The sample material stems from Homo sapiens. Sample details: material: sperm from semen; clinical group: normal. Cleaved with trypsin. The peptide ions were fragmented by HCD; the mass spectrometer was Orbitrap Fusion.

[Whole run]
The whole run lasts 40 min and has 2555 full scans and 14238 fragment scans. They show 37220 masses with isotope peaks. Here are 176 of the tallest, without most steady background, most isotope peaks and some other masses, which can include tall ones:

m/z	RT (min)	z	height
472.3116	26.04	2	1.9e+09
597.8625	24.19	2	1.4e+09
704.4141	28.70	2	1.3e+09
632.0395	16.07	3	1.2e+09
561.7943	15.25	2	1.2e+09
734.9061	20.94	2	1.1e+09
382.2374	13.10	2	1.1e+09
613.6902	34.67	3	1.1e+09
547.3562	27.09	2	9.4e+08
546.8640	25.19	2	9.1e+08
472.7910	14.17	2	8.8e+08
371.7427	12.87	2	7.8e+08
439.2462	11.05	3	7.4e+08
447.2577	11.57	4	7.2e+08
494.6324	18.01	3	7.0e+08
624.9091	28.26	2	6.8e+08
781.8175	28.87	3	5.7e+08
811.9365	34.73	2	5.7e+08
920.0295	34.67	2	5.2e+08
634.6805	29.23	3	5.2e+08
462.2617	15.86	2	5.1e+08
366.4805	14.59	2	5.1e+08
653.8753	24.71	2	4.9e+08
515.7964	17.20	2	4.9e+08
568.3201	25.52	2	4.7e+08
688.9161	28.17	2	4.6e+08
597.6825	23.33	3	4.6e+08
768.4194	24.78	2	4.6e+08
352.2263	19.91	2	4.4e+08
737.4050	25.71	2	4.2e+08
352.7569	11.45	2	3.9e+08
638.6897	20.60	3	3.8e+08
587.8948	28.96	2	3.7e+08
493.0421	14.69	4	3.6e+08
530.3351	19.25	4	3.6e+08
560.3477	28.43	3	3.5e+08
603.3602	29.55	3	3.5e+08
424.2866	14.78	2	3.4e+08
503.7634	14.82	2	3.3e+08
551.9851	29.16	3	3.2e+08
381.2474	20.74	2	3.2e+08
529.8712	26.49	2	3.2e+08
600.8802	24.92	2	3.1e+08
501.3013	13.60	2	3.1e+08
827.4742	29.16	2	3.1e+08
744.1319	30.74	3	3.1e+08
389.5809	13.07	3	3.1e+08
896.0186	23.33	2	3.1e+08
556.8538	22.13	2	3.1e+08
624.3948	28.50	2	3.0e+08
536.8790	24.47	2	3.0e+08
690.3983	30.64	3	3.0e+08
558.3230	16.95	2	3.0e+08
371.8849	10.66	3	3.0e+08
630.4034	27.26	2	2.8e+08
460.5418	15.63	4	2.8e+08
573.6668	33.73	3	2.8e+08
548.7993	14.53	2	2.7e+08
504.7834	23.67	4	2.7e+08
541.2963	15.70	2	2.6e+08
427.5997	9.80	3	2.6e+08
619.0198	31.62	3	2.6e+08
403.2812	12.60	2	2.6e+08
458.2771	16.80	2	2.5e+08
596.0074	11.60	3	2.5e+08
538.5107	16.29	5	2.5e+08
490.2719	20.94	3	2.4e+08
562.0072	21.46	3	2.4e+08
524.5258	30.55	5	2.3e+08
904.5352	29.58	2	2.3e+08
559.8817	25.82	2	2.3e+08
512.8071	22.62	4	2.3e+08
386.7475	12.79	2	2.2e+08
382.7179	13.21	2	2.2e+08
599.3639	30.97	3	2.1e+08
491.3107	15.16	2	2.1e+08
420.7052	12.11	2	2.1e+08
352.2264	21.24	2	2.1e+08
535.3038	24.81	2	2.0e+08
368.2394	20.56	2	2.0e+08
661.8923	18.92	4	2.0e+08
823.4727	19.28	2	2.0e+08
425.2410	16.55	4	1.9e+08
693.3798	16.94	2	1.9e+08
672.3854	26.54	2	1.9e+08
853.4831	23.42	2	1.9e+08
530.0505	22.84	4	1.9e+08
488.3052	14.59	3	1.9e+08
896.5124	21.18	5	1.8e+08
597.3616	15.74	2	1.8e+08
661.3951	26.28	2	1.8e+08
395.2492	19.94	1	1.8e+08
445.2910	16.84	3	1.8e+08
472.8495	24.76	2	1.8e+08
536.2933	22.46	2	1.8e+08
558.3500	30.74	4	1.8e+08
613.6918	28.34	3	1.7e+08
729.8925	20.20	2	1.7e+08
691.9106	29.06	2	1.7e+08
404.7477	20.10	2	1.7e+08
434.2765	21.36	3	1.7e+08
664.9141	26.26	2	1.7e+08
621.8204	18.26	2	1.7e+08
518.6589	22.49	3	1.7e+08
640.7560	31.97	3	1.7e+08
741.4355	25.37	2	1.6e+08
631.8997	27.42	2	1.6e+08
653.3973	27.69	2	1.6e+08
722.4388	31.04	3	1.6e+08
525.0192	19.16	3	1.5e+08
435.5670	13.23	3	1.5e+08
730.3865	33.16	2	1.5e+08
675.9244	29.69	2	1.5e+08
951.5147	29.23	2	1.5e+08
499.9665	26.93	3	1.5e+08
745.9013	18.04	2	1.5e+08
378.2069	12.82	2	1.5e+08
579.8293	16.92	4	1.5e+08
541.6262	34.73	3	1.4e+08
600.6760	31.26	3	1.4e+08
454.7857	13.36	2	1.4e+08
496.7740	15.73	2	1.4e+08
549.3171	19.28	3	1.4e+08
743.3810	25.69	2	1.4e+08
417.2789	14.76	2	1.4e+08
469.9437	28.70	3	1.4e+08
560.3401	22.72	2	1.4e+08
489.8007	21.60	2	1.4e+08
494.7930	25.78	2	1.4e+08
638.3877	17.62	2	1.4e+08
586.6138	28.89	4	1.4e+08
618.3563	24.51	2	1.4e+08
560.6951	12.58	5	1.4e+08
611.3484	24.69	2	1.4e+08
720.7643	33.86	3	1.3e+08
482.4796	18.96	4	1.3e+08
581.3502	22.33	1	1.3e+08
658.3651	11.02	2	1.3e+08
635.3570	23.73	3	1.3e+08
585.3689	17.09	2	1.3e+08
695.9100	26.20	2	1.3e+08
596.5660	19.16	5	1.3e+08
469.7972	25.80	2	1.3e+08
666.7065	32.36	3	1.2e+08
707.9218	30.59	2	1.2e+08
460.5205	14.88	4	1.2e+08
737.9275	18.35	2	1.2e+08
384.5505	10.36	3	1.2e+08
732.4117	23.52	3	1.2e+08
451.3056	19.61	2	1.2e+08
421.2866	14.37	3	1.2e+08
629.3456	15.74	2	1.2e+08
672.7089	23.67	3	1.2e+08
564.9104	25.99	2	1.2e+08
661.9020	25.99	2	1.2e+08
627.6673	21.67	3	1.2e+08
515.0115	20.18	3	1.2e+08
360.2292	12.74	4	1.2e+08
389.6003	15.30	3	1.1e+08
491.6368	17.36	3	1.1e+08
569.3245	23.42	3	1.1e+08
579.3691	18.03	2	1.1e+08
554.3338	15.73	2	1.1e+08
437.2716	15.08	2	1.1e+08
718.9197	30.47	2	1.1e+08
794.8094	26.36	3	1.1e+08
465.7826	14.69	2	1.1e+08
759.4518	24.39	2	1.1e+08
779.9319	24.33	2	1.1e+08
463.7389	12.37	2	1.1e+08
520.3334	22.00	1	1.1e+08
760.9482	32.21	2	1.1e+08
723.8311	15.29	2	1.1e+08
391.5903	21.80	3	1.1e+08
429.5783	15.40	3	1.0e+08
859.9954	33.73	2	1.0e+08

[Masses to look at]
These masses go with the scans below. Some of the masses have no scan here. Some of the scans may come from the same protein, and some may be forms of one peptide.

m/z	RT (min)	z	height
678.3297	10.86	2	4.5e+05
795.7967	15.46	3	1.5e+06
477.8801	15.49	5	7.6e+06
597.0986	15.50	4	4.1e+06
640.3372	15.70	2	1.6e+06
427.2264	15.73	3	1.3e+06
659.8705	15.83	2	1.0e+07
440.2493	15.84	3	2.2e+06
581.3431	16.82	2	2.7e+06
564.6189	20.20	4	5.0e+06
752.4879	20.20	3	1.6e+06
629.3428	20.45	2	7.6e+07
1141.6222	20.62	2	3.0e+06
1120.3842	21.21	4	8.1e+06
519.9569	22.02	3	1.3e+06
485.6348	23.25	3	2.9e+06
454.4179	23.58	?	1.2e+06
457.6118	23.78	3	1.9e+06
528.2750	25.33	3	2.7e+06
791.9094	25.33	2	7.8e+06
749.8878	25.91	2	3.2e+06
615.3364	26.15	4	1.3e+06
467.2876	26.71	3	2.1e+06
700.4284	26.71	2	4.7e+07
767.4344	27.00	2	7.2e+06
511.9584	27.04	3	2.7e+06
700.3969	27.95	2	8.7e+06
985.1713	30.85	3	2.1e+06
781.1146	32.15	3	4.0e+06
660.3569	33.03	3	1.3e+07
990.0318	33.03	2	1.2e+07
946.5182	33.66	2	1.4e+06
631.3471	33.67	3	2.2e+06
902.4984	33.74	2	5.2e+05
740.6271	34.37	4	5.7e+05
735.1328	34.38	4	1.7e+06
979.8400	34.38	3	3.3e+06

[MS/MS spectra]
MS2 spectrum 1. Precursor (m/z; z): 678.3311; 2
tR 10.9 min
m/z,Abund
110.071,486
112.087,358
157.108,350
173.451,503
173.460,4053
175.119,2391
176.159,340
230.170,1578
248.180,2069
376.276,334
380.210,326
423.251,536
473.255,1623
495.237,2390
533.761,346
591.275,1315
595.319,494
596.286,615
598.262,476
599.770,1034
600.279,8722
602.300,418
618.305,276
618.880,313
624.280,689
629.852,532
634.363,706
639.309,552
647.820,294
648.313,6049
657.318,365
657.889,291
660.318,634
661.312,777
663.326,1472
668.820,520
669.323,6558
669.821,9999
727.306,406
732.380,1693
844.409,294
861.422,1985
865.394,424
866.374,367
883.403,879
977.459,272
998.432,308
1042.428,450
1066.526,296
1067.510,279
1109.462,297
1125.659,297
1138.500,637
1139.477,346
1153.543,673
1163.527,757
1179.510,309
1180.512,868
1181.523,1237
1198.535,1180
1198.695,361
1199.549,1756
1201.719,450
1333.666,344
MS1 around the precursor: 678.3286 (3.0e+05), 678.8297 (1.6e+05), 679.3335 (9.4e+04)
Likeliest peptide: [TMT6plex]-QDEHGYISR with a sodium ion in place of a proton (+21.982 Da); the site is not settled, 90%
Protein: Heat shock protein beta-1 (HSPB1, P04792)
Matched peaks: 110.071 [imm. H] | 112.087 [imm. R-NH3] | 157.108 [y1-H2O] | 175.119 [y1] | 230.170 [tag ion] | 495.237 [b2] | 591.275 [b8²⁺] | 595.319 [y5] | 596.286 [a3] | 624.280 [b3] | 669.323 [prec-H2O²⁺] | 669.821 [prec-NH3²⁺] | 732.380 [y6] | 861.422 [y7] | 998.432 [y8] | 1163.527 [b8-H2O]

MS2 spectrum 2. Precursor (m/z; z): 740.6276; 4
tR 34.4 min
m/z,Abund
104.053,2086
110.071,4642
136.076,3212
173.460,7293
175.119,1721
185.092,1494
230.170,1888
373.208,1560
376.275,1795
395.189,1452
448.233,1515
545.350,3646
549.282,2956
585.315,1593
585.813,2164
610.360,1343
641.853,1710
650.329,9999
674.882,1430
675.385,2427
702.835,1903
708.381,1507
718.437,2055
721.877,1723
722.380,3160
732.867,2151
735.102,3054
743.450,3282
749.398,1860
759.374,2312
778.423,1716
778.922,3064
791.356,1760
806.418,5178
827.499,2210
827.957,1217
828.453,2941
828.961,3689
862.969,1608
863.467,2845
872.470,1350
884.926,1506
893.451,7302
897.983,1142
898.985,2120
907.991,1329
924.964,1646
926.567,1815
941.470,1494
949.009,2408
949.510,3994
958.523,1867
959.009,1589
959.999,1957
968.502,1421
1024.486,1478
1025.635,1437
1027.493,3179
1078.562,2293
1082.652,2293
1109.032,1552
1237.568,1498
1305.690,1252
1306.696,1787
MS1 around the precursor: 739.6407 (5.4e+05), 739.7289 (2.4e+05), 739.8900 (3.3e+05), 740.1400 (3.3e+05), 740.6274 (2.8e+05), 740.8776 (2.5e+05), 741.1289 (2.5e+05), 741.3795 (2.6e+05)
Likeliest peptide: unknown

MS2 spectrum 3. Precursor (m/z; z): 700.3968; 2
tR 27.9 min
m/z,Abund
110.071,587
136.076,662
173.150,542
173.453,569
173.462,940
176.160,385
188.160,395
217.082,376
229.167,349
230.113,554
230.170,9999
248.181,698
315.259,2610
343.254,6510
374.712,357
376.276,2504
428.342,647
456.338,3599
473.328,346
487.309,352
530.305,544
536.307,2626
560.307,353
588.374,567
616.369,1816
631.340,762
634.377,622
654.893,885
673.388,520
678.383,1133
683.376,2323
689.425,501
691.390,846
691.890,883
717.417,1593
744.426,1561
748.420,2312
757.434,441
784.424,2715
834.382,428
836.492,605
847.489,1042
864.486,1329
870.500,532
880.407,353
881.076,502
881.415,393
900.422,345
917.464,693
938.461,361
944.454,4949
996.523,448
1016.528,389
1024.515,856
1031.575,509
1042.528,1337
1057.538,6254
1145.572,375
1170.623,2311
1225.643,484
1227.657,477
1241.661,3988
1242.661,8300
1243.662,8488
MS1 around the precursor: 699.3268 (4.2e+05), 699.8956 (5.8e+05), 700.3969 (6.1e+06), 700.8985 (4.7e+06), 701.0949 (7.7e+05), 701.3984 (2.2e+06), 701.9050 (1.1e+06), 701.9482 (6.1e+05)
Likeliest peptide: [TMT6plex]-LLC[Carbamidomethyl]TFC[Carbamidomethyl]K[TMT6plex], 99%
Protein: Tripartite motif-containing protein 42 (TRIM42, Q8IWZ5)
Matched peaks: 230.170 [tag ion] | 315.259 [a1] | 343.254 [b1] | 376.276 [y1] | 428.342 [a2] | 456.338 [b2] | 536.307 [y2] | 588.374 [a3] | 616.369 [b3] | 683.376 [y3] | 689.425 [a4] | 691.390 [prec-H2O²⁺] | 691.890 [prec-NH3²⁺] | 717.417 [b4] | 784.424 [y4] | 836.492 [a5] | 864.486 [b5] | 944.454 [y5] | 996.523 [a6] | 1024.515 [b6] | 1057.538 [y6]

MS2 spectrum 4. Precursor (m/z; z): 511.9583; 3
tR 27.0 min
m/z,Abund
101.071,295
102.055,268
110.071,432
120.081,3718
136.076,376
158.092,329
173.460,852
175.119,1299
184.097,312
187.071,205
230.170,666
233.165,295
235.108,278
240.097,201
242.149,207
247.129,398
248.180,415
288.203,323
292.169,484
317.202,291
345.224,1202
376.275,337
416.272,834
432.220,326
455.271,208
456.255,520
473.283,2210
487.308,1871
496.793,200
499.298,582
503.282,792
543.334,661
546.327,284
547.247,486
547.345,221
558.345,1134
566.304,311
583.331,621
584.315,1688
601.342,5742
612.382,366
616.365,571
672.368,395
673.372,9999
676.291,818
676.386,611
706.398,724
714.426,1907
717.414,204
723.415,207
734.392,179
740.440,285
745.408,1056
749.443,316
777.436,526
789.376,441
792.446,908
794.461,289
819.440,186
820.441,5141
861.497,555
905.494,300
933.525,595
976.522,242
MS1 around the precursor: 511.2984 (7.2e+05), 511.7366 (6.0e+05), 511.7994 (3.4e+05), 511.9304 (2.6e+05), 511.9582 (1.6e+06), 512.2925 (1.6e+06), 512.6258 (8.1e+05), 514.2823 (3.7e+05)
Likeliest peptide: [TMT6plex]-SVAADFIQQGIR, 99%
Protein: Dehydrogenase/reductase SDR family member 6 (BDH2, Q9BUT1)
Matched peaks: 101.071 [imm. Q] | 120.081 [imm. F] | 158.092 [y1-NH3] | 175.119 [y1] | 187.071 [int AD] | 230.170 [tag ion] | 242.149 [int IQ] | 288.203 [y2] | 317.202 [b1] | 345.224 [y3] | 416.272 [b2] | 455.271 [y4-H2O] | 456.255 [y4-NH3] | 473.283 [y4] | 487.308 [b3] | 558.345 [b4] | 584.315 [y5-NH3] | 601.342 [y5] | 673.372 [b5] | 714.426 [y6] | 792.446 [a6] | 820.441 [b6] | 861.497 [y7] | 933.525 [b7] | 976.522 [y8]

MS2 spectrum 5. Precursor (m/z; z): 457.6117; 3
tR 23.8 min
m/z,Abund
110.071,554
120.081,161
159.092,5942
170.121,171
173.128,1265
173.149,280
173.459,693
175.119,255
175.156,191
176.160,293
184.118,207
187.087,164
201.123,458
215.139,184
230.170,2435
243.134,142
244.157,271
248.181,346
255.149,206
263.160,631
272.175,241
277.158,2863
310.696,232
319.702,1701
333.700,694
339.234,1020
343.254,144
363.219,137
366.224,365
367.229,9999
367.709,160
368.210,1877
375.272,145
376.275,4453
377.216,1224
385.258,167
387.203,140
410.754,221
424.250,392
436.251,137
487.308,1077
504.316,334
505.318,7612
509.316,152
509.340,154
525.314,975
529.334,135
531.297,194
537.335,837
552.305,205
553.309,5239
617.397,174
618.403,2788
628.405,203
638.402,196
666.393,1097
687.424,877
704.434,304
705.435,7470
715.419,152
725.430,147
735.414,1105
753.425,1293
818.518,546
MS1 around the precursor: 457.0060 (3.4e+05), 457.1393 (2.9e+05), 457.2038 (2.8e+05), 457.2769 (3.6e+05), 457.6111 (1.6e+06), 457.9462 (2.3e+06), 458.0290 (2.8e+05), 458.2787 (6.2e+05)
Likeliest peptide: [TMT6plex]-HWLSLEK[TMT6plex], 99%
Protein: DnaJ homolog subfamily A member 4 (DNAJA4, Q8WW22)
Matched peaks: 110.071 [imm. H] | 159.092 [imm. W] | 173.128 [int LS-CO] | 184.118 [b1²⁺] | 201.123 [int LS] | 215.139 [int LE-CO] | 230.170 [tag ion] | 243.134 [int LE] | 244.157 [y2-H2O²⁺] | 277.158 [b2²⁺] | 333.700 [b3²⁺] | 339.234 [a1] | 367.229 [b1] | 368.210 [b4-H2O²⁺] | 376.275 [y1] | 377.216 [b4²⁺] | 387.203 [int WLS] | 487.308 [y2-H2O] | 505.318 [y2] | 525.314 [a2] | 553.309 [b2] | 618.403 [y3] | 638.402 [a3] | 666.393 [b3] | 687.424 [y4-H2O] | 705.435 [y4] | 725.430 [a4] | 735.414 [b4-H2O] | 753.425 [b4] | 818.518 [y5]

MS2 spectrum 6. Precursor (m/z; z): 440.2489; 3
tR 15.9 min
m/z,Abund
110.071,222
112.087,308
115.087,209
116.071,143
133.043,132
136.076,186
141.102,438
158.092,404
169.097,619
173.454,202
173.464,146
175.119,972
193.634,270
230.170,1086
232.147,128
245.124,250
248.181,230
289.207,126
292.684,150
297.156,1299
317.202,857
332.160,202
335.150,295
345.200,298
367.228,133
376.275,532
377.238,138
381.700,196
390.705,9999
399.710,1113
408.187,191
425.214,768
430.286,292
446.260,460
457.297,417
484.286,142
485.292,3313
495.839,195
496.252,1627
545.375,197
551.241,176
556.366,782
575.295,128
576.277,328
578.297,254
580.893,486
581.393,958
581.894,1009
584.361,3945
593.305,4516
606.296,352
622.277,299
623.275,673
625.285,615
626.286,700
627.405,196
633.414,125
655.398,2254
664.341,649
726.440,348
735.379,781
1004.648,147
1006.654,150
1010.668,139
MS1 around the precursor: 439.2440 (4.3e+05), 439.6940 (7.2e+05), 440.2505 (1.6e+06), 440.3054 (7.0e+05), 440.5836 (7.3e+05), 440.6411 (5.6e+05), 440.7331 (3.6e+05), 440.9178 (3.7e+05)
Likeliest peptide: [TMT6plex]-SPAVAAPAYSR, 99%
Protein: Heat shock protein beta-1 (HSPB1, P04792)
Matched peaks: 112.087 [imm. R-NH3] | 136.076 [imm. Y] | 141.102 [int PA-CO] | 158.092 [y1-NH3] | 169.097 [int PA] | 175.119 [y1] | 230.170 [tag ion] | 245.124 [y2-NH3] | 289.207 [a1] | 297.156 [y5²⁺] | 317.202 [b1] | 332.160 [int PAY] | 408.187 [y3-NH3] | 425.214 [y3] | 457.297 [a3] | 485.292 [b3] | 496.252 [y4] | 556.366 [a4] | 575.295 [y5-H2O] | 576.277 [y5-NH3] | 584.361 [b4] | 593.305 [y5] | 627.405 [a5] | 655.398 [b5] | 664.341 [y6] | 726.440 [b6] | 735.379 [y7]

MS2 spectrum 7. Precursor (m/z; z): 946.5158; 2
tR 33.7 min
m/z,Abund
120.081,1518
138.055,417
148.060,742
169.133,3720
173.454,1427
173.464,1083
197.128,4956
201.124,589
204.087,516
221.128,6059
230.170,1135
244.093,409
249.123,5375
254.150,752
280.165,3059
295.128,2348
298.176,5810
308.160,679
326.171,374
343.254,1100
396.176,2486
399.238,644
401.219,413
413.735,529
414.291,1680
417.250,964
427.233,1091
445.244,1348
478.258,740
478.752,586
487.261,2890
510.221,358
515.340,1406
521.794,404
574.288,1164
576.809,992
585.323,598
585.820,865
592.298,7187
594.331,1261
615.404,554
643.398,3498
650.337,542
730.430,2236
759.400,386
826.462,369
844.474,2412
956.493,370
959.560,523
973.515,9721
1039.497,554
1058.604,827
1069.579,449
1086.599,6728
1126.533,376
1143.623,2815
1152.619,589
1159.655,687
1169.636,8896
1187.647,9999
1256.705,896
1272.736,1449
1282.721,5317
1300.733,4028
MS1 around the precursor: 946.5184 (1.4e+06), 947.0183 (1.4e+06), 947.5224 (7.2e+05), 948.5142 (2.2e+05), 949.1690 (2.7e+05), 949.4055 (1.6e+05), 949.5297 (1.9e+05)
Likeliest peptide: [TMT6plex]-LATQSNEITIPVTFE, 99%
Protein: Heat shock protein beta-1 (HSPB1, P04792)
Matched peaks: 120.081 [imm. F] | 148.060 [y1] | 169.133 [int PV-CO] | 197.128 [int PV] | 201.124 [int VT] | 221.128 [int TF-CO] | 230.170 [tag ion] | 244.093 [int NE] | 249.123 [int TF] | 280.165 [int PVT-H2O] | 295.128 [y2] | 298.176 [int PVT] | 343.254 [b1] | 396.176 [y3] | 414.291 [b2] | 445.244 [int PVTF] | 515.340 [b3] | 574.288 [y5-H2O] | 592.298 [y5] | 615.404 [a4] | 643.398 [b4] | 730.430 [b5] | 826.462 [b6-H2O] | 844.474 [b6] | 956.493 [b7-NH3] | 973.515 [b7] | 1058.604 [a8] | 1069.579 [b8-NH3] | 1086.599 [b8] | 1159.655 [a9] | 1169.636 [b9-H2O] | 1187.647 [b9] | 1272.736 [a10] | 1282.721 [b10-H2O] | 1300.733 [b10]

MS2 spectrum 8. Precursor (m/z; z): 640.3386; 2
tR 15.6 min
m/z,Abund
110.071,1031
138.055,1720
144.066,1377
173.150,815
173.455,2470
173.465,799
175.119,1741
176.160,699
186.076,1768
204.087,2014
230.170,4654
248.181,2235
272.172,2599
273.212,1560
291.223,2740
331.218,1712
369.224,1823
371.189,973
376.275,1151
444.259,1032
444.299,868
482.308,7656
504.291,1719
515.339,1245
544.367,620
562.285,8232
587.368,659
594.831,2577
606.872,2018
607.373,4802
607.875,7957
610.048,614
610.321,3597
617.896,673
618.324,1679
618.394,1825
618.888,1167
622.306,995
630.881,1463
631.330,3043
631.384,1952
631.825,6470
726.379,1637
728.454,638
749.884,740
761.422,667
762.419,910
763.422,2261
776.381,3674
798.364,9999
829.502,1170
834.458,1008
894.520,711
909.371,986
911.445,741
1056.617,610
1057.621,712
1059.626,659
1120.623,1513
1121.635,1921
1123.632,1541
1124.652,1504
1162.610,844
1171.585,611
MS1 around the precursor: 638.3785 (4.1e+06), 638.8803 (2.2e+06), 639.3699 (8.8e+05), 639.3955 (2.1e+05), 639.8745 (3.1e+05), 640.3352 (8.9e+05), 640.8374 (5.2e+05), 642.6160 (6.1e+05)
Likeliest peptide: [TMT6plex]-TAVC[Carbamidomethyl]DIPPR with a sodium ion in place of a proton (+21.982 Da); the site is not settled, 90%
Protein: Tubulin beta-4B chain (TUBB4B, P68371) (or a close relative)
Matched peaks: 175.119 [y1] | 230.170 [tag ion] | 272.172 [y2] | 331.218 [b1] | 369.224 [y3] | 482.308 [y4] | 631.330 [prec-H2O²⁺] | 631.825 [prec-NH3²⁺] | 798.364 [b5] | 911.445 [b6]

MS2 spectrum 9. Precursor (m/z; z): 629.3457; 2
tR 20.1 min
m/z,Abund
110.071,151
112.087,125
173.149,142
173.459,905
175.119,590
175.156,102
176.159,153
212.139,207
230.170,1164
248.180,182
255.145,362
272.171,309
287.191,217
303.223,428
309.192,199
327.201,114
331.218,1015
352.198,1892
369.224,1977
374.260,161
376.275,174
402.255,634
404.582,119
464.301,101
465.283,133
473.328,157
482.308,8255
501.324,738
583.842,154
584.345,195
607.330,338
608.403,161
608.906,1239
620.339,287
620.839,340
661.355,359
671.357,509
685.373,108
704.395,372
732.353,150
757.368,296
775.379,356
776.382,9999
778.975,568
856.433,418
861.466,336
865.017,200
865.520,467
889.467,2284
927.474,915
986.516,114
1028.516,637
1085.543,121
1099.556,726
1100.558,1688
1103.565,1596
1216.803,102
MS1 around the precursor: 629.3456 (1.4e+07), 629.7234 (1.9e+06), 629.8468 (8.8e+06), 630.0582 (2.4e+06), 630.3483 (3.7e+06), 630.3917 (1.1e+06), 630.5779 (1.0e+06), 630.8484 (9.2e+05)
Compared with scan 8, this peptide measures about 21.99 Da lighter. Recurring here: that scan's b1, y1, y2, y3 and y4. Moved by the same mass: that scan's b5 to 776.382, b6 to 889.467.
Likeliest peptide: [TMT6plex]-TAVC[Carbamidomethyl]DIPPR, 99%
Protein: Tubulin beta-4B chain (TUBB4B, P68371) (or a close relative)
Matched peaks: 112.087 [imm. R-NH3] | 175.119 [y1] | 230.170 [tag ion] | 255.145 [y2-NH3] | 272.171 [y2] | 303.223 [a1] | 331.218 [b1] | 352.198 [y3-NH3] | 369.224 [y3] | 374.260 [a2] | 402.255 [b2] | 464.301 [y4-H2O] | 465.283 [y4-NH3] | 473.328 [a3] | 482.308 [y4] | 501.324 [b3] | 620.339 [prec-H2O²⁺] | 620.839 [prec-H2O²⁺ 13C] | 661.355 [b4] | 757.368 [y6] | 776.382 [b5] | 856.433 [y7] | 861.466 [a6] | 889.467 [b6] | 927.474 [y8] | 986.516 [b7]

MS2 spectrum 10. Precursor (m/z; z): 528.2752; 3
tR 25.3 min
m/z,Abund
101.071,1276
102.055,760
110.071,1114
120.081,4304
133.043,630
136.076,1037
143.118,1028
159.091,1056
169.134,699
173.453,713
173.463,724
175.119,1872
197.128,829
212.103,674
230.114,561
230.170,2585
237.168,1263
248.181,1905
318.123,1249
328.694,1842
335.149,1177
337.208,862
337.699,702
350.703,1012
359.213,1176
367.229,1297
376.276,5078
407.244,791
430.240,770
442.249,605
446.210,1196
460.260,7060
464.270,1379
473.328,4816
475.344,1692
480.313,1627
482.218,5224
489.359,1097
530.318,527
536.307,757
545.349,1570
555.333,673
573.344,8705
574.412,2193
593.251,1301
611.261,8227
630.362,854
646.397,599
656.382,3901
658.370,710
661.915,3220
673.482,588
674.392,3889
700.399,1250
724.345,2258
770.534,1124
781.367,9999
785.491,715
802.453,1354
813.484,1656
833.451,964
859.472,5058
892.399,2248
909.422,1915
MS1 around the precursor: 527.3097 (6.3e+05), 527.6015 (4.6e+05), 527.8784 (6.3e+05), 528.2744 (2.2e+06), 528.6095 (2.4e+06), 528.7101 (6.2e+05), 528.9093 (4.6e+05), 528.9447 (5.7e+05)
Likeliest peptide: [TMT6plex]-ETLTQGLEFC[Carbamidomethyl]R, 99%
Protein: Lanosterol synthase (LSS, P48449)
Matched peaks: 101.071 [imm. Q] | 102.055 [imm. E] | 120.081 [imm. F] | 133.043 [imm. C(cam)] | 175.119 [y1] | 212.103 [int TQ-H2O] | 230.114 [int TQ] | 230.170 [tag ion] | 318.123 [y2-NH3] | 335.149 [y2] | 359.213 [b1] | 442.249 [b2-H2O] | 446.210 [y7-H2O²⁺] | 460.260 [b2] | 482.218 [y3] | 545.349 [a3] | 555.333 [b3-H2O] | 573.344 [b3] | 593.251 [y4-H2O] | 611.261 [y4] | 646.397 [a4] | 656.382 [b4-H2O] | 674.392 [b4] | 724.345 [y5] | 781.367 [y6] | 802.453 [b5] | 859.472 [b6] | 892.399 [y7-NH3] | 909.422 [y7]
Another precursor seems to contribute: [TMT6plex]-LHYGLPVVVK[TMT6plex], charge 3, m/z 528.34; its peaks: 376.276 [y1] | 475.344 [y2] | 480.313 [b2] | 574.412 [y3] | 673.482 [y4] | 700.399 [b4] | 770.534 [y5] | 813.484 [b5]

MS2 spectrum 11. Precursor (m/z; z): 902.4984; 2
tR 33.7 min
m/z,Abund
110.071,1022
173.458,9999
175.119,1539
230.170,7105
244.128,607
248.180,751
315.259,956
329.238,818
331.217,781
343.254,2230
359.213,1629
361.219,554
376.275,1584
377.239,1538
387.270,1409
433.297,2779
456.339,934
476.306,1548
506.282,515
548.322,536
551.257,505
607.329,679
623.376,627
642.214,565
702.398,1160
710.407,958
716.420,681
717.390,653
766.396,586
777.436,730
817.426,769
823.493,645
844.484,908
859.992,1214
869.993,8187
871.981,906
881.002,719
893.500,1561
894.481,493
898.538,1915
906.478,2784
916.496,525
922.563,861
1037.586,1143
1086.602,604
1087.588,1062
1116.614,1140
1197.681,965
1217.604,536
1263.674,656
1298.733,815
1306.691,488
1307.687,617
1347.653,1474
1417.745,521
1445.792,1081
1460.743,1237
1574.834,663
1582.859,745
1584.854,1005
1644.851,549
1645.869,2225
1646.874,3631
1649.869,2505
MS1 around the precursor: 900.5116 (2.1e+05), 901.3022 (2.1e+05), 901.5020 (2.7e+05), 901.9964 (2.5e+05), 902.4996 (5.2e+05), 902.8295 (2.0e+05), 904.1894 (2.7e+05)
Likeliest peptide: [TMT6plex]-IIMEQIENLEVSR isolated at M+1, 85%; else something unlisted, 15%
Protein: Tripartite motif-containing protein 42 (TRIM42, Q8IWZ5)
Matched peaks: 175.119 [y1] | 230.170 [tag ion] | 315.259 [a1] | 343.254 [b1] | 361.219 [y3] | 456.339 [b2] | 716.420 [b4] | 717.390 [y6] | 844.484 [b5] | 1086.602 [b7] | 1347.653 [y11] | 1460.743 [y12]

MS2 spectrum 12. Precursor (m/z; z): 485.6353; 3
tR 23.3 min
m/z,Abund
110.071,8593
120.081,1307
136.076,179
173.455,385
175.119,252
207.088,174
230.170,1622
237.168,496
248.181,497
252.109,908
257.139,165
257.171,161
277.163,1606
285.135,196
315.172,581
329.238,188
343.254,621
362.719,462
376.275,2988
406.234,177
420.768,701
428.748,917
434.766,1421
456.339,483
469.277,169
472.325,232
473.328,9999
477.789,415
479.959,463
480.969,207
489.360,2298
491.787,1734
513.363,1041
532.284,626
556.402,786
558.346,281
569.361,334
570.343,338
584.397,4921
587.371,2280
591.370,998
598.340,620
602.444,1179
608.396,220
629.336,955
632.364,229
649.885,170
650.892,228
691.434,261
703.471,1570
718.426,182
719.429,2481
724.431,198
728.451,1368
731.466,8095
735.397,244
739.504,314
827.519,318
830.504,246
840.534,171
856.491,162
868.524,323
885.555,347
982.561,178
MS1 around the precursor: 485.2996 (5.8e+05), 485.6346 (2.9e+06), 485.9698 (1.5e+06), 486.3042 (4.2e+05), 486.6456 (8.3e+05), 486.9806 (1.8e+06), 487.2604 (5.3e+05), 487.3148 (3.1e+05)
Likeliest peptide: [TMT6plex]-LLGAFHNPK[TMT6plex], 99%
Protein: Isocitrate dehydrogenase [NAD] subunit alpha, mitochondrial (IDH3A, P50213)
Matched peaks: 110.071 [imm. H] | 120.081 [imm. F] | 230.170 [tag ion] | 237.168 [y2²⁺] | 252.109 [int HN] | 257.139 [int FH-CO] | 285.135 [int FH] | 343.254 [b1] | 362.719 [y4²⁺] | 376.275 [y1] | 434.766 [b6²⁺] | 456.339 [b2] | 473.328 [y2] | 479.959 [prec-NH3³⁺] | 491.787 [b7²⁺] | 513.363 [b3] | 556.402 [a4] | 569.361 [y3-H2O] | 570.343 [y3-NH3] | 584.397 [b4] | 587.371 [y3] | 703.471 [a5] | 724.431 [y4] | 731.466 [b5] | 840.534 [a6] | 868.524 [b6] | 982.561 [b7]

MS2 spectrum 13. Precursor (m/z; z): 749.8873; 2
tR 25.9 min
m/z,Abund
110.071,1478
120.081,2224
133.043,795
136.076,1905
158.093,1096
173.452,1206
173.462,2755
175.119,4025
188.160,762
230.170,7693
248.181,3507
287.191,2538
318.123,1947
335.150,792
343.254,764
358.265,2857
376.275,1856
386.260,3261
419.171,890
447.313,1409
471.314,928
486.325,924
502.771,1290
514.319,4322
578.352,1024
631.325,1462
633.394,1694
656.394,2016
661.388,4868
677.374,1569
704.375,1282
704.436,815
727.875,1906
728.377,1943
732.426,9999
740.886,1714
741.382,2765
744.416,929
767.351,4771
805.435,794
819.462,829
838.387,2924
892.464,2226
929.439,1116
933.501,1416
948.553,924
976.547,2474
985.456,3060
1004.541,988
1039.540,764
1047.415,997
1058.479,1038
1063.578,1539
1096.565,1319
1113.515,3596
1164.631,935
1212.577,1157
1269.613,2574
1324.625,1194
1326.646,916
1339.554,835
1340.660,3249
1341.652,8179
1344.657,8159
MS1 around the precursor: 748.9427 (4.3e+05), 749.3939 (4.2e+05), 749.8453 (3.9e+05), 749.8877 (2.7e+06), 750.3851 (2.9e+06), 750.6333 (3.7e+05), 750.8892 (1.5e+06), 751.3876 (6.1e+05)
Likeliest peptide: [TMT6plex]-GVQFAPFSTC[Carbamidomethyl]R, 99%
Protein: Alkyldihydroxyacetonephosphate synthase, peroxisomal (AGPS, O00116)
Matched peaks: 120.081 [imm. F] | 133.043 [imm. C(cam)] | 158.093 [y1-NH3] | 175.119 [y1] | 230.170 [tag ion] | 287.191 [b1] | 318.123 [y2-NH3] | 335.150 [y2] | 358.265 [a2] | 386.260 [b2] | 419.171 [y3-NH3] | 486.325 [a3] | 514.319 [b3] | 633.394 [a4] | 661.388 [b4] | 732.426 [b5] | 740.886 [prec-H2O²⁺] | 741.382 [prec-H2O²⁺ 13C] | 767.351 [y6] | 838.387 [y7] | 948.553 [a7] | 976.547 [b7] | 985.456 [y8] | 1063.578 [b8] | 1113.515 [y9] | 1164.631 [b9] | 1212.577 [y10]

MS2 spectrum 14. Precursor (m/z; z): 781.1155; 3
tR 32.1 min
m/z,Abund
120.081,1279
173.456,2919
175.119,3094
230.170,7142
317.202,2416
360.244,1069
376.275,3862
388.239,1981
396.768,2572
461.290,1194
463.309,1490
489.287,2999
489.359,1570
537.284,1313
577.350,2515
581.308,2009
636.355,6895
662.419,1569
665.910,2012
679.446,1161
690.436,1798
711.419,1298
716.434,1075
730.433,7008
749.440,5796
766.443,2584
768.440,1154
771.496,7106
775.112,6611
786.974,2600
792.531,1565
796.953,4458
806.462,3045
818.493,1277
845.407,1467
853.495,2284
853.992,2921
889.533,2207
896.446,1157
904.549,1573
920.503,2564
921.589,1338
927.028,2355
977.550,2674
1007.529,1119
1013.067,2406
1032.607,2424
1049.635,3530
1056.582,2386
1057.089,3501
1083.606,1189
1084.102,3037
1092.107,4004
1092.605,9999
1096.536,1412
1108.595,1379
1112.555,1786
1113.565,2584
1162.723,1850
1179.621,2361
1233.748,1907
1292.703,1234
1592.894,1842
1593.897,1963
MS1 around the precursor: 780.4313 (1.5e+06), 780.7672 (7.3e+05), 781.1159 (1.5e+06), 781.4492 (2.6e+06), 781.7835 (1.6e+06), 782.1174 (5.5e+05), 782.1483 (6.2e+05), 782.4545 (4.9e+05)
Likeliest peptide: [TMT6plex]-SATFIGNSTAIQELFK[TMT6plex]R, 99%
Protein: Tubulin beta-4B chain (TUBB4B, P68371) (or a close relative)
Matched peaks: 120.081 [imm. F] | 175.119 [y1] | 230.170 [tag ion] | 317.202 [b1] | 360.244 [a2] | 388.239 [b2] | 396.768 [y4²⁺] | 461.290 [y5²⁺] | 489.287 [b3] | 636.355 [b4] | 662.419 [y3-NH3] | 679.446 [y3] | 711.419 [y10²⁺] | 749.440 [b5] | 768.440 [y11²⁺] | 775.112 [prec-H2O³⁺] | 792.531 [y4] | 796.953 [y12²⁺] | 806.462 [b6] | 853.495 [y13²⁺] | 853.992 [y13²⁺ 13C] | 904.549 [y5-NH3] | 920.503 [b7] | 927.028 [y14²⁺] | 977.550 [y15²⁺] | 1007.529 [b8] | 1013.067 [y16²⁺] | 1032.607 [y6-NH3] | 1049.635 [y6] | 1084.102 [b16²⁺] | 1162.723 [y7] | 1179.621 [b10] | 1233.748 [y8] | 1292.703 [b11] | 1592.894 [y12] | 1593.897 [y12 13C]

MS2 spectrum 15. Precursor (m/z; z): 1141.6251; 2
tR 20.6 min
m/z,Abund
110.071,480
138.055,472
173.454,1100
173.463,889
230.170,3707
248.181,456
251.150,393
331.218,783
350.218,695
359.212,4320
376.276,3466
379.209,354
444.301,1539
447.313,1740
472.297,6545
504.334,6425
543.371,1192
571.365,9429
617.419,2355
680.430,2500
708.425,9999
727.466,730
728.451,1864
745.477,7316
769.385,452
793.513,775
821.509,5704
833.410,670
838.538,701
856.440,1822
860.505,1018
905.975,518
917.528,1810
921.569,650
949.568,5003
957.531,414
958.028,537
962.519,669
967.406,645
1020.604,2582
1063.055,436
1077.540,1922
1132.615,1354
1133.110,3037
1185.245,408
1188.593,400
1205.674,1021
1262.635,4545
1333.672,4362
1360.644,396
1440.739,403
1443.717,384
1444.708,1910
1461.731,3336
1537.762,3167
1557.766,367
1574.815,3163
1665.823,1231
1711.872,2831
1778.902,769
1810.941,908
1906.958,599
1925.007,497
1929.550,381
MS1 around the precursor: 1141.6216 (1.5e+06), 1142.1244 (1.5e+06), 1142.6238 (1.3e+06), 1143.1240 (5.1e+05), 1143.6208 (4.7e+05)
Likeliest peptide: [TMT6plex]-EIVHIQAGQC[Carbamidomethyl]GN[Deamidated]QIGAK[TMT6plex], 50%; else [TMT6plex]-EIVHLQAGQC[Carbamidomethyl]GN[Deamidated]QIGAK[TMT6plex], 50%
I/L variants: identical fragment masses.
Protein: Tubulin beta-4B chain (TUBB4B, P68371) (or a close relative)
Matched peaks for the first candidate: 110.071 [imm. H] | 230.170 [tag ion] | 251.150 [int HI] | 331.218 [a1] | 350.218 [int IVH] | 359.212 [b1] | 376.276 [y1] | 379.209 [int HIQ] | 444.301 [a2] | 447.313 [y2] | 472.297 [b2] | 504.334 [y3] | 543.371 [a3] | 571.365 [b3] | 617.419 [y4] | 680.430 [a4] | 708.425 [b4] | 728.451 [y5-NH3] | 745.477 [y5] | 769.385 [b12²⁺] | 793.513 [a5] | 821.509 [b5] | 833.410 [b13²⁺] | 856.440 [y14²⁺] | 860.505 [y6] | 905.975 [y15²⁺] | 917.528 [y7] | 921.569 [a6] | 949.568 [b6] | 962.519 [y16²⁺] | 1020.604 [b7] | 1132.615 [prec-H2O²⁺] | 1133.110 [prec-NH3²⁺] | 1188.593 [y9-NH3] | 1205.674 [b9] | 1262.635 [y10] | 1333.672 [y11] | 1444.708 [y12-NH3] | 1461.731 [y12] | 1537.762 [b12] | 1574.815 [y13] | 1665.823 [b13] | 1711.872 [y14] | 1778.902 [b14] | 1810.941 [y15] | 1906.958 [b16]

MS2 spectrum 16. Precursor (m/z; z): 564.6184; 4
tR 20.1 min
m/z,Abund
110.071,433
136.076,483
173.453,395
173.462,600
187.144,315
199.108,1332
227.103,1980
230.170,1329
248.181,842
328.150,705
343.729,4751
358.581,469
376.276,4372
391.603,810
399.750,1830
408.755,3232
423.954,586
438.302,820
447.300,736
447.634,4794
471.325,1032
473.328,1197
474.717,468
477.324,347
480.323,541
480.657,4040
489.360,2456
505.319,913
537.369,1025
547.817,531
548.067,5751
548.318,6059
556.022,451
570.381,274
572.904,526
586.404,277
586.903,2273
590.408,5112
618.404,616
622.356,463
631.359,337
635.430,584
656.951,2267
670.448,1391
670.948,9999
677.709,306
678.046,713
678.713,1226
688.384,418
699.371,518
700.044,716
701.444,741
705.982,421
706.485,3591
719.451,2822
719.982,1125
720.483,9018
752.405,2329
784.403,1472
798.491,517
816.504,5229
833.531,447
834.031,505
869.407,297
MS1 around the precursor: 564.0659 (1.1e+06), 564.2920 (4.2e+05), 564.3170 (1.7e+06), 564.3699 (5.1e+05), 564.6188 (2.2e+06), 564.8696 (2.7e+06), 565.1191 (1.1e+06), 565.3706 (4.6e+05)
Likeliest peptide: [TMT6plex]-K[TMT6plex]K[TMT6plex]EVPAVPETLK[TMT6plex], 99%
Protein: Large ribosomal subunit protein uL30 (RPL7, P18124)
Matched peaks: 199.108 [int PE-CO] | 227.103 [int PE] | 230.170 [tag ion] | 328.150 [int PET] | 358.581 [b3³⁺] | 376.276 [y1] | 391.603 [b4³⁺] | 399.750 [y5-H2O²⁺] | 408.755 [y5²⁺] | 423.954 [b5³⁺] | 447.634 [b6³⁺] | 480.657 [b7³⁺] | 489.360 [y2] | 537.369 [b3²⁺] | 556.022 [b9³⁺] | 586.903 [b4²⁺] | 590.408 [y3] | 635.430 [b5²⁺] | 670.948 [b6²⁺] | 701.444 [y4-H2O] | 719.451 [y4] | 720.483 [b7²⁺] | 798.491 [y5-H2O] | 816.504 [y5] | 833.531 [b9²⁺] | 834.031 [b9²⁺ 13C]

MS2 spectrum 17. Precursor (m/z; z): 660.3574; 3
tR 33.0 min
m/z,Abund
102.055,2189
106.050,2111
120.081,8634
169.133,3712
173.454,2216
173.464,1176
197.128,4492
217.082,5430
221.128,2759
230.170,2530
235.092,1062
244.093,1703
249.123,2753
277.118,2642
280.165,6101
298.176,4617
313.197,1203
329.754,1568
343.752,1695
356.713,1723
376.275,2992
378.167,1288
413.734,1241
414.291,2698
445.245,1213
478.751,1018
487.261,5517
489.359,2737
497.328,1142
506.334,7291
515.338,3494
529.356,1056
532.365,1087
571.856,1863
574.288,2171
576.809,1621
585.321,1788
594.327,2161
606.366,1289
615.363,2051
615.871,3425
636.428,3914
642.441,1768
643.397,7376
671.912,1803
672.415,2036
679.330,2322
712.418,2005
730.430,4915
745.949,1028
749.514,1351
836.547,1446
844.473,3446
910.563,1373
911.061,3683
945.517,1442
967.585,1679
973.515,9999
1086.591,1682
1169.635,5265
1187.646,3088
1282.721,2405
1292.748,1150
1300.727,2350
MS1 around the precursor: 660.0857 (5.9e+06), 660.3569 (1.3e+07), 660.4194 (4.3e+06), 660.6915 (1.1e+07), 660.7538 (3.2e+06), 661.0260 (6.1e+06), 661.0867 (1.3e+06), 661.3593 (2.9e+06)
Compared with scan 7, this peptide measures about 87.03 Da heavier. The peaks in common include scan 7's b3, b4, b5, b6, b7, b8, b9 and b10. Moved by the same mass: scan 7's y1 to 235.092 (y2 here), y5 to 679.330 (y6 here).
Likeliest peptide: [TMT6plex]-LATQSNEITIPVTFES, 99%
Protein: Heat shock protein beta-1 (HSPB1, P04792)
Matched peaks: 102.055 [imm. E] | 106.050 [y1] | 120.081 [imm. F] | 217.082 [y2-H2O] | 230.170 [tag ion] | 235.092 [y2] | 280.165 [int PVT-H2O] | 298.176 [int PVT] | 378.167 [int TFE] | 414.291 [b2] | 445.245 [int PVTF] | 497.328 [b3-H2O] | 515.338 [b3] | 574.288 [int PVTFE] | 643.397 [b4] | 679.330 [y6] | 712.418 [b5-H2O] | 730.430 [b5] | 844.473 [b6] | 945.517 [a7] | 973.515 [b7] | 1086.591 [b8] | 1169.635 [b9-H2O] | 1187.646 [b9] | 1282.721 [b10-H2O] | 1300.727 [b10]

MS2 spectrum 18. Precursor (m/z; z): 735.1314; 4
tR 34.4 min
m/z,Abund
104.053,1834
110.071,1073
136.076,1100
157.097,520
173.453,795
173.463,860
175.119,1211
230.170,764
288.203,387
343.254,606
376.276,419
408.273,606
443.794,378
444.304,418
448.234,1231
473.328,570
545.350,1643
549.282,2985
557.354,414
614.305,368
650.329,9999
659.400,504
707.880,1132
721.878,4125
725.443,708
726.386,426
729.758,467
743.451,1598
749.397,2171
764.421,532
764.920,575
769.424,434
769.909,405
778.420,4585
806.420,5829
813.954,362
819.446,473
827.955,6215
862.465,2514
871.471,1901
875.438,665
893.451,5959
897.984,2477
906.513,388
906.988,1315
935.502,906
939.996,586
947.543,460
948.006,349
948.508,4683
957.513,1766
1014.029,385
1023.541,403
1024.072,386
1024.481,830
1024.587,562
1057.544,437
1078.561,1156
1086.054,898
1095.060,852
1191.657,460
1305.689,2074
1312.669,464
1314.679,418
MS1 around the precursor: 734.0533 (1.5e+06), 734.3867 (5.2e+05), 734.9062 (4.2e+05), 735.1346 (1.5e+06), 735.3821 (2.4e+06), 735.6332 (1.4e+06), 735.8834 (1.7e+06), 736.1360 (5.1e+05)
Likeliest peptide: [TMT6plex]-LTTPTYGDLNHLVSATMSGVTTC[Carbamidomethyl]LR, 99%
Protein: Tubulin beta-4B chain (TUBB4B, P68371) (or a close relative)
Matched peaks: 104.053 [imm. M] | 110.071 [imm. H] | 136.076 [imm. Y] | 157.097 [int GV] | 175.119 [y1] | 230.170 [tag ion] | 288.203 [y2] | 343.254 [b1] | 444.304 [b2] | 448.234 [y3] | 545.350 [b3] | 549.282 [y4] | 650.329 [y5] | 721.878 [b11²⁺] | 725.443 [b5-H2O] | 743.451 [b5] | 749.397 [y6] | 769.909 [b12-NH3²⁺] | 778.420 [b12²⁺] | 806.420 [y7] | 819.446 [b13-NH3²⁺] | 827.955 [b13²⁺] | 862.465 [b14-H2O²⁺] | 871.471 [b14²⁺] | 875.438 [y8-H2O] | 893.451 [y8] | 897.984 [b15-H2O²⁺] | 906.513 [b6] | 906.988 [b15²⁺] | 948.508 [b16-H2O²⁺] | 957.513 [b16²⁺] | 1014.029 [b17-H2O²⁺] | 1057.544 [b18-H2O²⁺] | 1078.561 [b8] | 1086.054 [b19-H2O²⁺] | 1095.060 [b19²⁺] | 1191.657 [b9] | 1305.689 [b10]

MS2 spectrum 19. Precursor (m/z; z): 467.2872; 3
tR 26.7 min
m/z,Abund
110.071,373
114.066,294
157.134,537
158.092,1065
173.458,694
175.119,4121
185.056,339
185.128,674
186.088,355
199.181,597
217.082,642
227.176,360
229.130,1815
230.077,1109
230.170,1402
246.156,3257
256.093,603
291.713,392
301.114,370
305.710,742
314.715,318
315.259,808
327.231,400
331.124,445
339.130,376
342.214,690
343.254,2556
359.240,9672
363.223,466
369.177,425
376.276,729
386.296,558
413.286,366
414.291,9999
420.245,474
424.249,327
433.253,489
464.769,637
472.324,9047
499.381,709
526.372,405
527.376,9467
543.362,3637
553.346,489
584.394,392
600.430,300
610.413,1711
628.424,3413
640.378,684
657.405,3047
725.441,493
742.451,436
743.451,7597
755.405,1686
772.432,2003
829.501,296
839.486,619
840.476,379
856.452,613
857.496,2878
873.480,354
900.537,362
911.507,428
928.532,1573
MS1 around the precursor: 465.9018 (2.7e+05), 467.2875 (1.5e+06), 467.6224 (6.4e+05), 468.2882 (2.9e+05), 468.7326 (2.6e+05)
Likeliest peptide: [TMT6plex]-IALTDNALIAR, 99%
Protein: Large ribosomal subunit protein uL30 (RPL7, P18124)
Matched peaks: 157.134 [int AL-CO] | 158.092 [y1-NH3] | 175.119 [y1] | 185.128 [int AL] | 186.088 [int NA] | 199.181 [int LI-CO] | 217.082 [int TD] | 227.176 [int LI] | 229.130 [y2-NH3] | 230.077 [int DN] | 230.170 [tag ion] | 246.156 [y2] | 301.114 [int DNA] | 315.259 [a1] | 331.124 [int TDN] | 342.214 [y3-NH3] | 343.254 [b1] | 359.240 [y3] | 386.296 [a2] | 414.291 [b2] | 472.324 [y4] | 499.381 [a3] | 527.376 [b3] | 543.362 [y5] | 600.430 [a4] | 610.413 [b4-H2O] | 628.424 [b4] | 640.378 [y6-NH3] | 657.405 [y6] | 725.441 [b5-H2O] | 743.451 [b5] | 755.405 [y7-NH3] | 772.432 [y7] | 829.501 [a6] | 839.486 [b6-H2O] | 856.452 [y8-NH3] | 857.496 [b6] | 873.480 [y8] | 900.537 [a7] | 911.507 [b7-NH3] | 928.532 [b7]

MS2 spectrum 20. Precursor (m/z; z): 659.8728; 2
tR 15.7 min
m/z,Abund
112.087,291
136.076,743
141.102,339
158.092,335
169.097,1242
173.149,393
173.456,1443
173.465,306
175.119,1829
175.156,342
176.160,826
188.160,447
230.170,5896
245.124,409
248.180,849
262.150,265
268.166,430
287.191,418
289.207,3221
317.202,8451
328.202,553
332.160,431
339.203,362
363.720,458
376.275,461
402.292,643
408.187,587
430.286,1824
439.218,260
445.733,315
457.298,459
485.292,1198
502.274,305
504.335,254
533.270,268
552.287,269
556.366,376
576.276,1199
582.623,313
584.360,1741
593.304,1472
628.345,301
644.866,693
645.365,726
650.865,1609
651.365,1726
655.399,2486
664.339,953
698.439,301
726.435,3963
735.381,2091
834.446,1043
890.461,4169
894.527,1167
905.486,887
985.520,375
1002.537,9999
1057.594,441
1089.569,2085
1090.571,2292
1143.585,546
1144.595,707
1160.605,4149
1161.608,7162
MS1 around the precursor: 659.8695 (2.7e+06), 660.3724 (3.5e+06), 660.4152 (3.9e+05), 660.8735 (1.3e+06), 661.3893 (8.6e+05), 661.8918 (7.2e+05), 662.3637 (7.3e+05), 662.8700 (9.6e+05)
The same neutral mass as scan 6, at another charge and at about the same time. Recurring here: that scan's b3, b4, b5, b6, y1, y5, y6 and y7.
Likeliest peptide: [TMT6plex]-SPAVAAPAYSR, 99%
Protein: Heat shock protein beta-1 (HSPB1, P04792)
Matched peaks: 112.087 [imm. R-NH3] | 136.076 [imm. Y] | 141.102 [int PA-CO] | 158.092 [y1-NH3] | 169.097 [int PA] | 175.119 [y1] | 230.170 [tag ion] | 245.124 [y2-NH3] | 262.150 [y2] | 268.166 [int PAV] | 289.207 [a1] | 317.202 [b1] | 332.160 [int PAY] | 339.203 [int PAVA] | 408.187 [y3-NH3] | 457.298 [a3] | 485.292 [b3] | 556.366 [a4] | 576.276 [y5-NH3] | 584.360 [b4] | 593.304 [y5] | 650.865 [prec-H2O²⁺] | 651.365 [prec-H2O²⁺ 13C] | 655.399 [b5] | 664.339 [y6] | 698.439 [a6] | 726.435 [b6] | 735.381 [y7] | 834.446 [y8] | 894.527 [b8] | 905.486 [y9] | 1002.537 [y10] | 1057.594 [b9]

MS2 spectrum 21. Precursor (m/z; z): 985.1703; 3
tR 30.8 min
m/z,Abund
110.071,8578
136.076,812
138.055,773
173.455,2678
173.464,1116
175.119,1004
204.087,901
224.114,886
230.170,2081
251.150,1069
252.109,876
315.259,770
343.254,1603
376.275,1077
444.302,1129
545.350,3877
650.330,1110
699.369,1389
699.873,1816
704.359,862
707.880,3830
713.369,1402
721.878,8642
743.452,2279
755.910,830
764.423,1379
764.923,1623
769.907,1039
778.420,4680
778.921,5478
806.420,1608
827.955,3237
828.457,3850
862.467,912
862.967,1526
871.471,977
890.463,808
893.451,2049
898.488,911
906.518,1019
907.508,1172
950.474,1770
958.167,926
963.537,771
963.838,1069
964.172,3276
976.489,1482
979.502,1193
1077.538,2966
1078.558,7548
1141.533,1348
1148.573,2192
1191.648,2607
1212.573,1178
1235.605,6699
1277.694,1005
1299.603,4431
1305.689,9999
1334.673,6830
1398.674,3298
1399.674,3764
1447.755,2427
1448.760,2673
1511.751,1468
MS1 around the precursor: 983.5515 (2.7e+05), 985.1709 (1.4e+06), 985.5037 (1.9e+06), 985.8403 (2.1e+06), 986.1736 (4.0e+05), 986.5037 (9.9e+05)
Against scan 18, the neutral mass is about 15.99 Da heavier. Shared peaks include that scan's b11²⁺, b12²⁺, b13²⁺, b14²⁺, y1, y5, y7 and y8.
Likeliest peptide: [TMT6plex]-LTTPTYGDLNHLVSATM[Oxidation]SGVTTC[Carbamidomethyl]LR, 99%
Protein: Tubulin beta-4B chain (TUBB4B, P68371) (or a close relative)
Matched peaks: 110.071 [imm. H] | 136.076 [imm. Y] | 175.119 [y1] | 224.114 [int NH-CO] | 230.170 [tag ion] | 251.150 [int HL] | 252.109 [int NH] | 315.259 [a1] | 343.254 [b1] | 444.302 [b2] | 545.350 [b3] | 650.330 [y5] | 713.369 [b11-NH3²⁺] | 721.878 [b11²⁺] | 743.452 [b5] | 769.907 [b12-NH3²⁺] | 778.420 [b12²⁺] | 778.921 [b12²⁺ 13C] | 806.420 [y7] | 827.955 [b13²⁺] | 828.457 [b13²⁺ 13C] | 862.467 [b14-H2O²⁺] | 862.967 [b14-H2O²⁺ 13C] | 871.471 [b14²⁺] | 893.451 [y8] | 906.518 [b6] | 963.537 [b7] | 963.838 [prec-CH4SO³⁺] | 964.172 [prec-CH4SO³⁺ 13C] | 976.489 [y9-CH4SO] | 979.502 [prec-NH3³⁺] | 1077.538 [y10-CH4SO] | 1078.558 [b8] | 1141.533 [y10] | 1148.573 [y11-CH4SO] | 1191.648 [b9] | 1212.573 [y11] | 1235.605 [y12-CH4SO] | 1277.694 [a10] | 1299.603 [y12] | 1305.689 [b10] | 1334.673 [y13-CH4SO] | 1398.674 [y13] | 1399.674 [y13 13C] | 1447.755 [y14-CH4SO] | 1448.760 [y14-CH4SO 13C] | 1511.751 [y14]

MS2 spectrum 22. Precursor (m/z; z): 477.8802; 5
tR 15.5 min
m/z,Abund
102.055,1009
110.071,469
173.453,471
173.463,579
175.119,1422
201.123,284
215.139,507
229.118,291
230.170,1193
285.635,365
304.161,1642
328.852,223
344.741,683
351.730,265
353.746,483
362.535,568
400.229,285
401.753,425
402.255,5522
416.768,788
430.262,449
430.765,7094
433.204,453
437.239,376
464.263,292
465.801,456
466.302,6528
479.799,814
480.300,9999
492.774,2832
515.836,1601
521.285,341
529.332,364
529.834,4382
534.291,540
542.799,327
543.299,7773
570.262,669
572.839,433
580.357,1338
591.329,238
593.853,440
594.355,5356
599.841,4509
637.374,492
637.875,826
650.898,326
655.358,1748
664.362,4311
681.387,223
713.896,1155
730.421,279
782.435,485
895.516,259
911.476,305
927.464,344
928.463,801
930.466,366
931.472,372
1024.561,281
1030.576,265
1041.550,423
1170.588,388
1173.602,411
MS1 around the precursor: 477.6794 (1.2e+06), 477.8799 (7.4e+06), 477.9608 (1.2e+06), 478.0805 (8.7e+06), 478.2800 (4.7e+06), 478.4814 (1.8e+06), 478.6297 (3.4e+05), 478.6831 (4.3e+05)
Likeliest peptide: [TMT6plex]-TK[TMT6plex]DGVVEITGK[TMT6plex]HEER, 99%
Protein: Heat shock protein beta-1 (HSPB1, P04792)
Matched peaks: 102.055 [imm. E] | 110.071 [imm. H] | 175.119 [y1] | 201.123 [int VE-CO] | 215.139 [int IT] | 229.118 [int VE] | 230.170 [tag ion] | 285.635 [y4²⁺] | 304.161 [y2] | 328.852 [y6³⁺] | 344.741 [b2²⁺] | 362.535 [y7³⁺] | 400.229 [y8³⁺] | 402.255 [b3²⁺] | 430.765 [b4²⁺] | 433.204 [y3] | 464.263 [y5²⁺] | 480.300 [b5²⁺] | 492.774 [y6²⁺] | 529.834 [b6²⁺] | 534.291 [y7-H2O²⁺] | 543.299 [y7²⁺] | 570.262 [y4] | 591.329 [y8-NH3²⁺] | 594.355 [b7²⁺] | 599.841 [y8²⁺] | 650.898 [b8²⁺] | 655.358 [y9-H2O²⁺] | 664.362 [y9²⁺] | 681.387 [int GK[TMT6plex]HE] | 713.896 [y10²⁺]

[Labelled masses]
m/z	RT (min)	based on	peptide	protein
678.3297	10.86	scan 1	[TMT6plex]-QDEHGYISR plus a sodium ion in place of a proton (+21.982 Da), site not determined	HSPB1
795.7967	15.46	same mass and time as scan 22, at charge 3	[TMT6plex]-TK[TMT6plex]DGVVEITGK[TMT6plex]HEER	HSPB1
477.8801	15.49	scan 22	[TMT6plex]-TK[TMT6plex]DGVVEITGK[TMT6plex]HEER	HSPB1
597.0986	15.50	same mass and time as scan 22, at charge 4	[TMT6plex]-TK[TMT6plex]DGVVEITGK[TMT6plex]HEER	HSPB1
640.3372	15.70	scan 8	[TMT6plex]-TAVC[Carbamidomethyl]DIPPR with a sodium ion in place of a proton (+21.982 Da); the site is not settled	TUBB4B (or a close relative)
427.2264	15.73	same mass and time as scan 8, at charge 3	[TMT6plex]-TAVC[Carbamidomethyl]DIPPR, carrying a sodium ion in place of a proton (+21.982 Da) at an undetermined site	TUBB4B (or a close relative)
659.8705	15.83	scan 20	[TMT6plex]-SPAVAAPAYSR	HSPB1
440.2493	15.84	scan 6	[TMT6plex]-SPAVAAPAYSR	HSPB1
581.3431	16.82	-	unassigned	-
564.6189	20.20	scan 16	[TMT6plex]-K[TMT6plex]K[TMT6plex]EVPAVPETLK[TMT6plex]	RPL7
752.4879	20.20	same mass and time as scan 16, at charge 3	[TMT6plex]-K[TMT6plex]K[TMT6plex]EVPAVPETLK[TMT6plex]	RPL7
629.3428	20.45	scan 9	[TMT6plex]-TAVC[Carbamidomethyl]DIPPR	TUBB4B (or a close relative)
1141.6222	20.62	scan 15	[TMT6plex]-EIVHIQAGQC[Carbamidomethyl]GN[Deamidated]QIGAK[TMT6plex] (I or L uncertain)	TUBB4B (or a close relative)
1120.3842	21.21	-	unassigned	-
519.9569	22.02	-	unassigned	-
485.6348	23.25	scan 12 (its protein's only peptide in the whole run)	[TMT6plex]-LLGAFHNPK[TMT6plex]	IDH3A (rests on one peptide)
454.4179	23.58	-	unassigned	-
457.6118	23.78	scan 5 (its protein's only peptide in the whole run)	[TMT6plex]-HWLSLEK[TMT6plex]	DNAJA4 (rests on one peptide)
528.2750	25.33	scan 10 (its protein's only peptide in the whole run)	[TMT6plex]-ETLTQGLEFC[Carbamidomethyl]R	LSS (rests on one peptide)
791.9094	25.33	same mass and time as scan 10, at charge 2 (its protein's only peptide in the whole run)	[TMT6plex]-ETLTQGLEFC[Carbamidomethyl]R	LSS (rests on one peptide)
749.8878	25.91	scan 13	[TMT6plex]-GVQFAPFSTC[Carbamidomethyl]R	AGPS
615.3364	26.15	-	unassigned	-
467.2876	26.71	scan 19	[TMT6plex]-IALTDNALIAR	RPL7
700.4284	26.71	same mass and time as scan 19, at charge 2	[TMT6plex]-IALTDNALIAR	RPL7
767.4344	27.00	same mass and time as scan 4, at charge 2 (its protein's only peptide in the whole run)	[TMT6plex]-SVAADFIQQGIR	BDH2 (rests on one peptide)
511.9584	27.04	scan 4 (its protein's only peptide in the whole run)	[TMT6plex]-SVAADFIQQGIR	BDH2 (rests on one peptide)
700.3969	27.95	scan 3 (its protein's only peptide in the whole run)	[TMT6plex]-LLC[Carbamidomethyl]TFC[Carbamidomethyl]K[TMT6plex]	TRIM42 (rests on one peptide)
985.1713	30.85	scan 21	[TMT6plex]-LTTPTYGDLNHLVSATM[Oxidation]SGVTTC[Carbamidomethyl]LR	TUBB4B (or a close relative)
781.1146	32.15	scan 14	[TMT6plex]-SATFIGNSTAIQELFK[TMT6plex]R	TUBB4B (or a close relative)
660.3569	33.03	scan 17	[TMT6plex]-LATQSNEITIPVTFES	HSPB1
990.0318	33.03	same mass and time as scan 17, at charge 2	[TMT6plex]-LATQSNEITIPVTFES	HSPB1
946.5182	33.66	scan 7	[TMT6plex]-LATQSNEITIPVTFE	HSPB1
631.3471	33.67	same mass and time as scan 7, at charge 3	[TMT6plex]-LATQSNEITIPVTFE	HSPB1
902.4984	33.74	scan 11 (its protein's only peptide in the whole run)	[TMT6plex]-IIMEQIENLEVSR isolated at M+1	TRIM42 (rests on one peptide)
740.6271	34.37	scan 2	unassigned	-
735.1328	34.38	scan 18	[TMT6plex]-LTTPTYGDLNHLVSATMSGVTTC[Carbamidomethyl]LR	TUBB4B (or a close relative)
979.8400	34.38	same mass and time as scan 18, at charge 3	[TMT6plex]-LTTPTYGDLNHLVSATMSGVTTC[Carbamidomethyl]LR	TUBB4B (or a close relative)

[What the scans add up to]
- Scans 1, 6, 7, 17, 20 and 22: 5 peptides of Heat shock protein beta-1 (HSPB1, P04792). These scans cover residues 65-75, 113-136 and 172-187 of its 205 residues.
- Scans 3 and 11: 2 peptides of Tripartite motif-containing protein 42 (TRIM42, Q8IWZ5). These scans cover residues 308-314 and 393-405 of its 723 residues.
- Scans 8, 9, 14, 15, 18 and 21: 4 peptides of Tubulin beta-4B chain (TUBB4B, P68371). These scans cover residues 3-19, 217-241, 351-359 and 364-380 of its 445 residues. Each could also come from a close relative.
- Scans 16 and 19: 2 peptides of Large ribosomal subunit protein uL30 (RPL7, P18124). These scans cover residues 8-19 and 167-177 of its 248 residues.